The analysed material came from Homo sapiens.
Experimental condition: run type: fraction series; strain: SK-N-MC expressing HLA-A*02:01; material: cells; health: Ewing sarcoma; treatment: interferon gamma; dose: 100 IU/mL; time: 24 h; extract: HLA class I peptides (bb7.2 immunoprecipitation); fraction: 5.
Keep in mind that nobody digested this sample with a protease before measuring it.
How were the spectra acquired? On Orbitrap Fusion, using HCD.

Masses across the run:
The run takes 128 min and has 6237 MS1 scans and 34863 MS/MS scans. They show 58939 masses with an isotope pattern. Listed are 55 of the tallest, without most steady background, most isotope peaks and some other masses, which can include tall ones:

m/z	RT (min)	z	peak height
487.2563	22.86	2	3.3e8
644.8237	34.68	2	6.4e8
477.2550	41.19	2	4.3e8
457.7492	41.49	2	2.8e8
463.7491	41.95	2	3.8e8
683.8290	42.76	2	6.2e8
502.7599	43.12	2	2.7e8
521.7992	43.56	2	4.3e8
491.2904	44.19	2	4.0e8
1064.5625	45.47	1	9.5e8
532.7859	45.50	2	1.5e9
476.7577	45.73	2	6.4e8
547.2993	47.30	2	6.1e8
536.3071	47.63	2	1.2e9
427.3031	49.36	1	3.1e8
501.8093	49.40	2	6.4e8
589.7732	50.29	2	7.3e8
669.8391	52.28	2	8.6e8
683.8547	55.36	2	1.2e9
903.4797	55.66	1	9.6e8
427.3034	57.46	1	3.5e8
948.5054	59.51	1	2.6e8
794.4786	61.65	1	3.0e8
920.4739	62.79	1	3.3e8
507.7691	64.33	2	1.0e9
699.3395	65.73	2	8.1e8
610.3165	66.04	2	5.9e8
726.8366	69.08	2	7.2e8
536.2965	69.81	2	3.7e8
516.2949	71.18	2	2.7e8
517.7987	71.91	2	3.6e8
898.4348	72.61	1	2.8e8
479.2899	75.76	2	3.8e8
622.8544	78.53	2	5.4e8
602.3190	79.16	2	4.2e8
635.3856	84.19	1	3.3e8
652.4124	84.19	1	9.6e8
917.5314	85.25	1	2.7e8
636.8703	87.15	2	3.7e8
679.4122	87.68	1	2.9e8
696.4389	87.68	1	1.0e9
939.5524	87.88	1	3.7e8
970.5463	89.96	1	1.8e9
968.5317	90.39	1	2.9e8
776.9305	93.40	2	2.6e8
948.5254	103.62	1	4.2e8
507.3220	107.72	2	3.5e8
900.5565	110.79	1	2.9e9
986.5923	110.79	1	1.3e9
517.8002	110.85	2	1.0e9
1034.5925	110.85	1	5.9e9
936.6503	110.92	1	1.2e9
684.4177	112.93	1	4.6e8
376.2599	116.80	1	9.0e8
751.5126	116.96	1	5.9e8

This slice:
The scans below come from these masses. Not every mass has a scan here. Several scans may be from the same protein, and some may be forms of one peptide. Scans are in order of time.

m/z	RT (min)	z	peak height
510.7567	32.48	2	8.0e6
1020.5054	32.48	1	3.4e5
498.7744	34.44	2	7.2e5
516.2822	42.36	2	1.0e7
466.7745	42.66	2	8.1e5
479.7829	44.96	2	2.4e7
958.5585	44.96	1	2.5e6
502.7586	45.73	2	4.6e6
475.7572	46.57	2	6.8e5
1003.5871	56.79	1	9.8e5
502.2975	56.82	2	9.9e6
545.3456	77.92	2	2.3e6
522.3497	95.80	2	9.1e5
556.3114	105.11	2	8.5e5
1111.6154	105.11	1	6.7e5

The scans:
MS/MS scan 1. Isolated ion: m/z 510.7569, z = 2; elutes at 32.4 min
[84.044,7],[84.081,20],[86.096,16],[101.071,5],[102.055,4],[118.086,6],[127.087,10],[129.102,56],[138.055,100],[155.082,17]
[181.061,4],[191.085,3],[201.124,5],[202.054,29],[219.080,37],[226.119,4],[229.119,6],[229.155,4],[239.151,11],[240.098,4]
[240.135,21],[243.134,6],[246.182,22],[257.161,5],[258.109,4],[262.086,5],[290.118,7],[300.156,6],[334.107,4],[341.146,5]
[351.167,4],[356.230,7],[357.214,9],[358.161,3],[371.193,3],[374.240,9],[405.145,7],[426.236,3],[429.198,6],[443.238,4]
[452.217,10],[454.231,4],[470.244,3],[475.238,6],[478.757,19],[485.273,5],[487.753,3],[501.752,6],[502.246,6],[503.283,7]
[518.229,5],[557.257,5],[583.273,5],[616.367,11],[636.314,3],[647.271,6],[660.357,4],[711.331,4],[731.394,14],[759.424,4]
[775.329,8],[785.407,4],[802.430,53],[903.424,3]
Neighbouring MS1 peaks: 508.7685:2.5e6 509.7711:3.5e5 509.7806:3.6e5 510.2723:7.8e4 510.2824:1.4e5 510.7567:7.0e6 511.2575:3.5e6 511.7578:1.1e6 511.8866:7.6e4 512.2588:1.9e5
Proposed sequence: AM(+15.99)ADLEQKV - 0.99
Interpreted peaks: 802.430 -> y7+, 219.080 -> b2+, 246.182 -> y2+, 84.081 -> imm. K-NH3, 478.757 -> p-CH4SO++, 155.082 -> b2-CH4SO+, 86.096 -> imm. L/I, 731.394 -> y6+, 616.367 -> y5+, 452.217 -> b8++, 357.214 -> y3-NH3+, 374.240 -> y3+, 775.329 -> b7+, 290.118 -> b3+, 84.044 -> imm. E-H2O, 405.145 -> b4+, 503.283 -> y4+, 356.230 -> y3-H2O+, 300.156 -> int. ADL, 647.271 -> b6+, 501.752 -> p-H2O++, 502.246 -> p-NH3++, 429.198 -> int. ADLE, 475.238 -> y8++, 118.086 -> y1+, 583.273 -> b6-CH4SO+, 341.146 -> b4-CH4SO+, 518.229 -> b5+, 101.071 -> imm. Q, 485.273 -> y4-H2O+, 454.231 -> b5-CH4SO+, 443.238 -> y8-CH4SO++, 102.055 -> imm. E, 334.107 -> int. M(+15.99)AD, 711.331 -> b7-CH4SO+, 229.155 -> y2-NH3+, 785.407 -> y7-NH3+, 226.119 -> b3-CH4SO+, 371.193 -> int. LEQ, 191.085 -> a2+, 903.424 -> b8+, 358.161 -> int. DLE

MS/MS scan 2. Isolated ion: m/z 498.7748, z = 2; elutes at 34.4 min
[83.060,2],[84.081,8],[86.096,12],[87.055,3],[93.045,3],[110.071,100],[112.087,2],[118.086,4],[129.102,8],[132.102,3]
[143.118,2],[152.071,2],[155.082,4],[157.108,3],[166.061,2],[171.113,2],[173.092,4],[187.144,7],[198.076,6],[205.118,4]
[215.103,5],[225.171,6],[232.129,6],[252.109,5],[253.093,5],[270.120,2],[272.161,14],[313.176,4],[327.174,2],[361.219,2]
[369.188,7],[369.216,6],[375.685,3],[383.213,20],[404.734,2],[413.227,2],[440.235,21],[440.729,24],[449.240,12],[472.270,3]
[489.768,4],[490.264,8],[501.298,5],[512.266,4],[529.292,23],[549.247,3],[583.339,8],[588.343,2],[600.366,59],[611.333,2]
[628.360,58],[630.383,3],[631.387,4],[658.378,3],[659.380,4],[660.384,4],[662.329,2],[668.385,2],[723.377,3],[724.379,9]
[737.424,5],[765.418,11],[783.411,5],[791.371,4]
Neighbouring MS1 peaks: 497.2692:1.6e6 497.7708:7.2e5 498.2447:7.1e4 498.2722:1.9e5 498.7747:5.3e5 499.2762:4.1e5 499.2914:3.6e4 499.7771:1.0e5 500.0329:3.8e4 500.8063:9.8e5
Proposed sequence: RIAMGVHNV - 0.99
Interpreted peaks: 110.071 -> imm. H, 600.366 -> a6+, 628.360 -> b6+, 529.292 -> b5+, 440.235 -> b8++, 383.213 -> b7++, 86.096 -> imm. L/I, 765.418 -> b7+, 490.264 -> p-NH3++, 369.188 -> y3+, 232.129 -> y2+, 737.424 -> a7+, 215.103 -> y2-NH3+, 252.109 -> int. HN, 501.298 -> a5+, 512.266 -> b5-NH3+, 489.768 -> p-H2O++, 118.086 -> y1+, 87.055 -> imm. N, 472.270 -> b4+, 611.333 -> b6-NH3+, 112.087 -> imm. R-NH3

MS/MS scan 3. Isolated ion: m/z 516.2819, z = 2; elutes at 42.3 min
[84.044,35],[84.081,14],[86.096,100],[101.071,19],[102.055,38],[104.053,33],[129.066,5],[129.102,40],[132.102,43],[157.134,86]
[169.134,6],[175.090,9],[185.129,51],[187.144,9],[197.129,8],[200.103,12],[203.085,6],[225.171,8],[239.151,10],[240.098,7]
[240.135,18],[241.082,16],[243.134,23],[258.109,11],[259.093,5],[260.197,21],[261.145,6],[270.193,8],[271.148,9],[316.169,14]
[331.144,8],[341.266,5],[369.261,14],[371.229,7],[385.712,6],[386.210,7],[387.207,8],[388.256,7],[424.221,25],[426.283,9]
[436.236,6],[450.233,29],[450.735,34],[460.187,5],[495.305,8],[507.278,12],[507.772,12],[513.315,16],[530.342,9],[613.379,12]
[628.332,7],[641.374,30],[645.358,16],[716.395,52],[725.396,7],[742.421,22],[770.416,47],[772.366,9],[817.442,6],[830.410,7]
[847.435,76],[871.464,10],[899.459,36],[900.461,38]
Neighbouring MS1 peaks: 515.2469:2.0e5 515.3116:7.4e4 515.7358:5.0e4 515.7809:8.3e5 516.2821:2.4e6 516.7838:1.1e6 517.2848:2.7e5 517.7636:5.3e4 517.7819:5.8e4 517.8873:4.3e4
Proposed sequence: ALMAQEQKL - 0.99
Interpreted peaks: 86.096 -> imm. L/I, 157.134 -> a2+, 847.435 -> y7+, 716.395 -> y6+, 185.129 -> b2+, 132.102 -> y1+, 102.055 -> imm. E, 900.461 -> b8+, 84.044 -> imm. E-H2O, 450.735 -> b8++, 104.053 -> imm. M, 424.221 -> y7++, 260.197 -> y2+, 101.071 -> imm. Q, 645.358 -> y5+, 316.169 -> b3+, 84.081 -> imm. K-NH3, 507.278 -> p-H2O++, 507.772 -> p-NH3++, 200.103 -> int. AQ, 258.109 -> int. QE, 772.366 -> b7+, 175.090 -> int. MA-CO, 387.207 -> b4+, 331.144 -> int. MAQ, 388.256 -> y3+, 628.332 -> y5-NH3+, 371.229 -> y3-NH3+, 830.410 -> y7-NH3+, 240.098 -> int. QE-H2O, 203.085 -> int. MA, 460.187 -> int. MAQE
Likely also present: RLVGSQEEL (2+), giving 261.145 -> y2+, 270.193 -> b2+, 369.261 -> b3+, 426.283 -> b4+, 513.315 -> b5+, 641.374 -> b6+, 770.416 -> b7+, 899.459 -> b8+

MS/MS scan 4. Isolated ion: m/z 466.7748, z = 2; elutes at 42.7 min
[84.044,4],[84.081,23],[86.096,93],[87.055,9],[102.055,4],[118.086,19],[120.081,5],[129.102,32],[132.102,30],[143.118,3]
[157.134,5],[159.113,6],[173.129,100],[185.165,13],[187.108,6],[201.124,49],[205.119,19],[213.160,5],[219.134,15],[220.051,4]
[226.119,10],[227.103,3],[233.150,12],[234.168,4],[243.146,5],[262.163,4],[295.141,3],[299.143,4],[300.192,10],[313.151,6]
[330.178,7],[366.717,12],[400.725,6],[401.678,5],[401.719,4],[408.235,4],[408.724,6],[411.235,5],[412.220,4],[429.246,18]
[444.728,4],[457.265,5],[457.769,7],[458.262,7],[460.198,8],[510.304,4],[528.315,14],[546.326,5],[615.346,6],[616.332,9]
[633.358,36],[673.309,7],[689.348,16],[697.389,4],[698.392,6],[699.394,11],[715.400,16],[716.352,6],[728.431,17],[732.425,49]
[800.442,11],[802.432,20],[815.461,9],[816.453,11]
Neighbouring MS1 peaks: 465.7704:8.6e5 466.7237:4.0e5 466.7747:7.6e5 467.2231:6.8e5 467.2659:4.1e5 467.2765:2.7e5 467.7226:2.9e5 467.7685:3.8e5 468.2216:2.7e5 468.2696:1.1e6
Proposed sequence: SLVSNKVSV - 0.99
Interpreted peaks: 173.129 -> a2+, 86.096 -> imm. L/I, 732.425 -> y7+, 201.124 -> b2+, 633.358 -> y6+, 84.081 -> imm. K-NH3, 205.119 -> y2+, 118.086 -> y1+, 429.246 -> int. VSNK, 728.431 -> b7+, 715.400 -> y7-NH3+, 528.315 -> y5-H2O+, 185.165 -> int. LV-CO, 366.717 -> y7++, 300.192 -> b3+, 815.461 -> b8+, 616.332 -> y6-NH3+, 87.055 -> imm. N, 458.262 -> p-NH3++, 330.178 -> int. SNK, 457.769 -> p-H2O++, 615.346 -> y6-H2O+, 187.108 -> y2-H2O+, 243.146 -> int. NK, 546.326 -> y5+, 213.160 -> int. LV, 408.235 -> b8++

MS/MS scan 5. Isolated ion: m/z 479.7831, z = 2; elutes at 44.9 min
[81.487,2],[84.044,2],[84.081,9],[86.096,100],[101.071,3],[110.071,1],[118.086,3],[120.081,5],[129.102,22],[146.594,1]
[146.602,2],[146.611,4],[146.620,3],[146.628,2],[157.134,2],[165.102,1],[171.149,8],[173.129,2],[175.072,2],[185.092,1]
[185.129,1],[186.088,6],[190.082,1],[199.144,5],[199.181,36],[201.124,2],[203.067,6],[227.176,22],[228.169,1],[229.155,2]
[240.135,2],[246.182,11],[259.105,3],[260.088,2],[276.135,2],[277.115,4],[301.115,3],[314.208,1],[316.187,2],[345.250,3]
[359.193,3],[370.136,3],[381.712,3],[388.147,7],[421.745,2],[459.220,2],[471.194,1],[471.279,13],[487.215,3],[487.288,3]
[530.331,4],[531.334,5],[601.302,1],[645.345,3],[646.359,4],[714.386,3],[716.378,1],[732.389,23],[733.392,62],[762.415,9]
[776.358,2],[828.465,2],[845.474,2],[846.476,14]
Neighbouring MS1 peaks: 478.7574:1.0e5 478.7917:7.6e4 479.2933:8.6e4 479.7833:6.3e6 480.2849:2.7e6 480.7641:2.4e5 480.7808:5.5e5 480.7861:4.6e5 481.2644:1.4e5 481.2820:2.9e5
Proposed sequence: ILSDGQVKV - 0.99
Interpreted peaks: 86.096 -> imm. L/I, 199.181 -> a2+, 732.389 -> y7+, 227.176 -> b2+, 246.182 -> y2+, 84.081 -> imm. K-NH3, 388.147 -> int. SDGQ, 203.067 -> int. SD, 186.088 -> int. GQ, 530.331 -> y5+, 101.071 -> imm. Q, 714.386 -> y7-H2O+, 301.115 -> int. DGQ, 118.086 -> y1+, 345.250 -> y3+, 845.474 -> y8+, 229.155 -> y2-NH3+, 260.088 -> int. SDG, 84.044 -> imm. Q-NH3, 173.129 -> int. LS-CO, 201.124 -> int. LS, 175.072 -> int. SD-CO, 314.208 -> b3+, 228.169 -> y2-H2O+

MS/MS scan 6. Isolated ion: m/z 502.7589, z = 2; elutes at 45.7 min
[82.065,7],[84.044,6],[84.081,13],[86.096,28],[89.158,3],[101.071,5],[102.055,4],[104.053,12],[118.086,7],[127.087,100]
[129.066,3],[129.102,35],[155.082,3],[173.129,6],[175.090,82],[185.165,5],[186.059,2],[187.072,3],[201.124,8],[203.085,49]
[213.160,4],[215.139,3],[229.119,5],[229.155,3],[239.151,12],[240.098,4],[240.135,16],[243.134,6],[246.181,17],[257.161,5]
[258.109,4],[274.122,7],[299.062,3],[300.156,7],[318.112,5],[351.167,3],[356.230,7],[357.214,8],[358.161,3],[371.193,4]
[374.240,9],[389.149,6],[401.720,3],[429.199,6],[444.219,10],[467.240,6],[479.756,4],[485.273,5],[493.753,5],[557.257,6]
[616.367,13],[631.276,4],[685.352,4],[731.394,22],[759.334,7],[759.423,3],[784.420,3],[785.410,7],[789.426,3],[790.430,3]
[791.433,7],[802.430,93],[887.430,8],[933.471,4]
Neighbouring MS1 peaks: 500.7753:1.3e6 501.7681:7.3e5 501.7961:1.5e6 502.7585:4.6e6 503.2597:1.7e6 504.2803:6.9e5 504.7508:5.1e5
Against scan 1, this peptide measures about 16.00 Da lighter. The peaks in common include scan 1's y1+, y2+, y3+, y5+, y6+ and y7+. Shifted by that mass: scan 1's b2+ to 203.085, b3+ to 274.122, b4+ to 389.149, b6+ to 631.276, b7+ to 759.334.
Proposed sequence: AMADLEQKV - 0.99
Interpreted peaks: 802.430 -> y7+, 175.090 -> a2+, 203.085 -> b2+, 86.096 -> imm. L/I, 731.394 -> y6+, 246.181 -> y2+, 616.367 -> y5+, 84.081 -> imm. K-NH3, 104.053 -> imm. M, 444.219 -> b8++, 374.240 -> y3+, 357.214 -> y3-NH3+, 201.124 -> int. DL-CO, 887.430 -> b8+, 274.122 -> b3+, 759.334 -> b7+, 300.156 -> int. ADL, 118.086 -> y1+, 356.230 -> y3-H2O+, 785.410 -> y7-NH3+, 429.199 -> int. ADLE, 243.134 -> int. LE, 467.240 -> y8++, 389.149 -> b4+, 84.044 -> imm. E-H2O, 101.071 -> imm. Q, 485.273 -> y4-H2O+, 493.753 -> p-H2O++, 229.119 -> int. DL, 318.112 -> int. MAD, 257.161 -> int. QK, 102.055 -> imm. E, 371.193 -> int. LEQ, 933.471 -> y8+, 258.109 -> int. EQ, 631.276 -> b6+, 240.098 -> int. EQ-H2O, 784.420 -> y7-H2O+, 358.161 -> int. DLE, 187.072 -> int. AD, 401.720 -> y7++, 229.155 -> y2-NH3+, 215.139 -> int. LE-CO

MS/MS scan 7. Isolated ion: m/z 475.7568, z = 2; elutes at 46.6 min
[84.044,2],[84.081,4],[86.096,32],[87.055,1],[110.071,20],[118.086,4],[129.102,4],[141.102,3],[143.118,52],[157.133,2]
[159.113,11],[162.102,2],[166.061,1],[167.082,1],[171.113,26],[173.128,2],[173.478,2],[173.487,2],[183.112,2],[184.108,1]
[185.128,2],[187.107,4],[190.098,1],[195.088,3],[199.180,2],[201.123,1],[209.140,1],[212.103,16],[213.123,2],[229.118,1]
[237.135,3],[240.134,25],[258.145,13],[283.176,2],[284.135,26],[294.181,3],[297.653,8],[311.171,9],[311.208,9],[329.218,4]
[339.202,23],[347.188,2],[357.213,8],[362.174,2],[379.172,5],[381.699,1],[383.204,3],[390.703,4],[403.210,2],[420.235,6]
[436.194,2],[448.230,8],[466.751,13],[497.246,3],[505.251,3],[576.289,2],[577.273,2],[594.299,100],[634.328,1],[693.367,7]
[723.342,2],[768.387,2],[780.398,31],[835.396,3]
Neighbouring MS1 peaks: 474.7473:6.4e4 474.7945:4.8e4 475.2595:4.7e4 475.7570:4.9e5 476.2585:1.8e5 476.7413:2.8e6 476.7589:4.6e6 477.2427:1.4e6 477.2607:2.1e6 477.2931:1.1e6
Proposed sequence: GLSVPNVHGA - 0.99
Interpreted peaks: 594.299 -> y6+, 143.118 -> a2+, 86.096 -> imm. L/I, 780.398 -> y8+, 171.113 -> b2+, 284.135 -> y3+, 240.134 -> b3-H2O+, 339.202 -> b4-H2O+, 110.071 -> imm. H, 212.103 -> int. PN, 258.145 -> b3+, 466.751 -> p-H2O++, 159.113 -> int. SV-CO, 311.171 -> int. VPN, 297.653 -> y6++, 448.230 -> int. PNVH, 357.213 -> b4+, 693.367 -> y7+, 329.218 -> a4+, 390.703 -> y8++, 187.107 -> int. SV, 195.088 -> int. HG, 237.135 -> int. VH, 497.246 -> y5+, 383.204 -> y4+, 505.251 -> int. PNVHG, 183.112 -> int. LS-H2O, 173.128 -> int. LS-CO, 347.188 -> y7++, 577.273 -> y6-NH3+, 87.055 -> imm. N, 209.140 -> int. VH-CO, 201.123 -> int. LS, 184.108 -> int. PN-CO, 381.699 -> y8-H2O++

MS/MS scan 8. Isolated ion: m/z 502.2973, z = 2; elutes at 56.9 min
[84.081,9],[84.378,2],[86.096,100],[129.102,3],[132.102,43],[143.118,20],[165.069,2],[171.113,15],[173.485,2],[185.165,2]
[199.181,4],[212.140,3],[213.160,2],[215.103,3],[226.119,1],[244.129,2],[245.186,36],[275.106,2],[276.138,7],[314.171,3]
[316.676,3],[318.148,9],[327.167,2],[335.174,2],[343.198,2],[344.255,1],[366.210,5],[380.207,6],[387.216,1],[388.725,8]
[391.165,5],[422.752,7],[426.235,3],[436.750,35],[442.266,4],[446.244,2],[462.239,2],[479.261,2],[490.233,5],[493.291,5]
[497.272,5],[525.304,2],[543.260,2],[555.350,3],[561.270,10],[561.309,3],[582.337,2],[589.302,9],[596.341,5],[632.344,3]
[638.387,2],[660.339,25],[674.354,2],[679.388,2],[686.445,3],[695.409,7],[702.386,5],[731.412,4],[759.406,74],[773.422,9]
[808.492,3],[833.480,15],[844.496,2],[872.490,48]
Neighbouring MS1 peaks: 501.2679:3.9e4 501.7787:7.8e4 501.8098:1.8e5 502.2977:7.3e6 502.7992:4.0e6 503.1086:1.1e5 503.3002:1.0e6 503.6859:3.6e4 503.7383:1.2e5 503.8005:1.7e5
Proposed sequence: AVM(+15.99)KDVVLI - 0.95
Interpreted peaks: 86.096 -> imm. L/I, 759.406 -> b7+, 872.490 -> b8+, 132.102 -> y1+, 245.186 -> y2+, 436.750 -> b8++, 660.339 -> b6+, 143.118 -> a2+, 171.113 -> b2+, 833.480 -> y7+, 561.270 -> b5+, 84.081 -> imm. K-NH3, 318.148 -> b3+, 695.409 -> b7-CH4SO+, 276.138 -> int. M(+15.99)K, 380.207 -> b7++, 596.341 -> b6-CH4SO+, 490.233 -> int. VM(+15.99)KD, 391.165 -> int. M(+15.99)KD, 493.291 -> p-H2O++, 497.272 -> b5-CH4SO+, 442.266 -> int. KDVV, 731.412 -> a7+, 632.344 -> a6+, 808.492 -> b8-CH4SO+, 686.445 -> y6+, 215.103 -> int. DV, 314.171 -> int. DVV, 213.160 -> int. VL, 185.165 -> int. VL-CO, 543.260 -> b5-H2O+, 244.129 -> int. KD, 446.244 -> b4+, 343.198 -> int. KDV, 844.496 -> a8+, 344.255 -> y3+

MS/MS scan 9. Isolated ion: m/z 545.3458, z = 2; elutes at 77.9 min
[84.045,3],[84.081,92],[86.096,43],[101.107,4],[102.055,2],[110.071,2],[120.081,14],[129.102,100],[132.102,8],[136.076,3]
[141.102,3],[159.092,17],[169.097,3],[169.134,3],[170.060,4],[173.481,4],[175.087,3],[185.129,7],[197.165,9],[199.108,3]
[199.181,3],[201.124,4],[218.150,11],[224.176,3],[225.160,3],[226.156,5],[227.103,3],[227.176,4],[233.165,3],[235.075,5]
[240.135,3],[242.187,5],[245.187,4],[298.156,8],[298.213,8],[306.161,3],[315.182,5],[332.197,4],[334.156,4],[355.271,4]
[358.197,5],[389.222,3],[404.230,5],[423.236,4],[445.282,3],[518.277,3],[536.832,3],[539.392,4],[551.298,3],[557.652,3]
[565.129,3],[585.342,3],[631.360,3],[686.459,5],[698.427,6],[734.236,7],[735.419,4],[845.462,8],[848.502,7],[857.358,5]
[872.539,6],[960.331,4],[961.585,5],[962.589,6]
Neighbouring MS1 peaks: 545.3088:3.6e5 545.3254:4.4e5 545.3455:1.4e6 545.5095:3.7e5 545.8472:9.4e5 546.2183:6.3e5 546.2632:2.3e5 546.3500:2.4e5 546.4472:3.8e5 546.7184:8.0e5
Proposed sequence: KLIALFWKA - 0.99
Interpreted peaks: 84.081 -> imm. K-NH3, 86.096 -> imm. L/I, 159.092 -> imm. W, 120.081 -> imm. F, 218.150 -> y2+, 298.213 -> int. LIA, 848.502 -> y7+, 872.539 -> b7+, 962.589 -> y8+ 13C, 961.585 -> y8+, 686.459 -> b6+, 242.187 -> b2+, 404.230 -> y3+, 735.419 -> y6+, 201.124 -> y2-NH3+, 101.107 -> a1+, 332.197 -> int. ALF, 355.271 -> b3+, 539.392 -> b5+, 551.298 -> y4+, 536.832 -> p-NH3++, 445.282 -> int. IALF, 224.176 -> b2-H2O+, 518.277 -> int. ALFW, 225.160 -> b2-NH3+

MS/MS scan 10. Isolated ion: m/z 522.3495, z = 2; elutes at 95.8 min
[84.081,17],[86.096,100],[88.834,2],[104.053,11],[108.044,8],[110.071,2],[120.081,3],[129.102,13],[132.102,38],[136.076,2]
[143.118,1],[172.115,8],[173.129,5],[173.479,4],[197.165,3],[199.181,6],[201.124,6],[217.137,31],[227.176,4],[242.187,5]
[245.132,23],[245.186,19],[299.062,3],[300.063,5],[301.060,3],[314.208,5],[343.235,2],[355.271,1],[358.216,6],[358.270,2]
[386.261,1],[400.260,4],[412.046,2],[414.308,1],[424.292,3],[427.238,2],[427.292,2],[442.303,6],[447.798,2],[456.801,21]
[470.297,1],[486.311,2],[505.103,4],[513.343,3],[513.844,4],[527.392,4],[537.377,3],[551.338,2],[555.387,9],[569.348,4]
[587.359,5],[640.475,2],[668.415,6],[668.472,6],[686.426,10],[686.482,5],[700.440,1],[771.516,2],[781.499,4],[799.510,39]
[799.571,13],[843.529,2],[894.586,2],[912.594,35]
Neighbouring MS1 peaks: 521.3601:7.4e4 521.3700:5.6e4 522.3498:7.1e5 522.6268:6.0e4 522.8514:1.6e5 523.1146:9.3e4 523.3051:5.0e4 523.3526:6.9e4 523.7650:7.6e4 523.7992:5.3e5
Proposed sequence: MLLKTVLLL - 0.99
Interpreted peaks: 86.096 -> imm. L/I, 799.510 -> b7+, 132.102 -> y1+, 912.594 -> b8+, 217.137 -> a2+, 245.132 -> b2+, 456.801 -> b8++, 245.186 -> y2+, 84.081 -> imm. K-NH3, 799.571 -> y7+, 104.053 -> imm. M, 686.426 -> b6+, 668.472 -> y6-H2O+, 668.415 -> b6-H2O+, 442.303 -> int. LKTV, 201.124 -> int. TV, 358.216 -> b3+, 686.482 -> y6+, 173.129 -> int. TV-CO, 587.359 -> b5+, 314.208 -> int. TVL, 242.187 -> int. LK, 227.176 -> y2-H2O+, 781.499 -> b7-H2O+, 400.260 -> b7++, 513.844 -> p-H2O++ 13C, 569.348 -> b5-H2O+, 513.343 -> p-H2O++, 427.292 -> int. TVLL, 486.311 -> b4+, 771.516 -> a7+, 894.586 -> b8-H2O+, 358.270 -> y3+, 447.798 -> b8-H2O++, 343.235 -> int. LKT, 355.271 -> int. LLK

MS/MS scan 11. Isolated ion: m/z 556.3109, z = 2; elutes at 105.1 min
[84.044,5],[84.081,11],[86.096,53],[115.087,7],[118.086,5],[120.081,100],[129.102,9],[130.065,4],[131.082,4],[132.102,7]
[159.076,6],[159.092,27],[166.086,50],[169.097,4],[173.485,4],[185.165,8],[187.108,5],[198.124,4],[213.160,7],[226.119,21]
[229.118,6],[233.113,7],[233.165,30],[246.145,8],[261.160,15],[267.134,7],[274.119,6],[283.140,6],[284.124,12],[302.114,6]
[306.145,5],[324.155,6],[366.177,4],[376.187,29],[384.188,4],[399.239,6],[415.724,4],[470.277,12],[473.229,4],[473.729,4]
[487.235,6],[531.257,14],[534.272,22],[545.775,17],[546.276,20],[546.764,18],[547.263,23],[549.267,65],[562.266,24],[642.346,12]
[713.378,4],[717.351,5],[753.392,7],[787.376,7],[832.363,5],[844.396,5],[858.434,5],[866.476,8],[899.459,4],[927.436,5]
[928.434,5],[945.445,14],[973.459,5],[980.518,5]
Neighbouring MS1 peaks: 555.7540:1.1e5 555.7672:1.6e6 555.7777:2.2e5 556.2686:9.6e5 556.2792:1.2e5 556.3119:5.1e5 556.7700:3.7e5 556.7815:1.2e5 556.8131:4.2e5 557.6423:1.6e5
Proposed sequence: VLWAPADINL - 0.99
Interpreted peaks: 86.096 -> imm. L/I, 159.092 -> imm. W, 470.277 -> b4+, 284.124 -> int. PAD, 642.346 -> y6+, 866.476 -> b8+, 185.165 -> a2+, 246.145 -> y2+, 753.392 -> b7+, 213.160 -> b2+, 132.102 -> y1+, 399.239 -> b3+, 229.118 -> y2-NH3+, 980.518 -> b9+, 899.459 -> y8+, 713.378 -> y7+
Likely also present: FLDWPQGTF (2+), giving 166.086 -> y1+, 261.160 -> b2+, 267.134 -> y2+, 324.155 -> y3+, 376.187 -> b3+, 549.267 -> y5+, 562.266 -> b4+, 787.376 -> b6+, 844.396 -> b7+, 945.445 -> b8+

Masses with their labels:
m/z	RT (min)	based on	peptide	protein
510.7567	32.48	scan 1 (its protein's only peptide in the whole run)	AM(+15.99)ADLEQKV	TRAF2 (rests on one peptide)
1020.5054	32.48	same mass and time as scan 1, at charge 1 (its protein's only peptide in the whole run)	AM(+15.99)ADLEQKV	TRAF2 (rests on one peptide)
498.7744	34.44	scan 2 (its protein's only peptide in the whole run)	RIAMGVHNV	GPRASP3 (rests on one peptide)
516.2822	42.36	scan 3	ALMAQEQKL	POLR1A
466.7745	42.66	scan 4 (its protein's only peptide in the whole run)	SLVSNKVSV	SQLE (rests on one peptide)
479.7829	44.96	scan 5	ILSDGQVKV	ARHGAP11A
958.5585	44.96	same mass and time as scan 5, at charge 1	ILSDGQVKV	ARHGAP11A
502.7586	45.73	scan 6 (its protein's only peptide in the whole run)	AMADLEQKV	TRAF2 (rests on one peptide)
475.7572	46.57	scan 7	GLSVPNVHGA	PTBP1
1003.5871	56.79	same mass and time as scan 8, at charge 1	AVM(+15.99)KDVVLI	POLR1A
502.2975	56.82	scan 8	AVM(+15.99)KDVVLI	POLR1A
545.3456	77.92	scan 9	KLIALFWKA	POLR1A
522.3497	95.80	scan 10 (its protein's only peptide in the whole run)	MLLKTVLLL	NAGA (rests on one peptide)
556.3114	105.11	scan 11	VLWAPADINL	WRN
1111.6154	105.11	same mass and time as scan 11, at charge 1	VLWAPADINL	WRN

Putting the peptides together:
- Scans 3, 8 and 9: 3 peptides of DNA-directed RNA polymerase I subunit RPA1 (POLR1A, O95602). These scans cover residues 190-198, 330-338 and 343-351 of its 1720 residues.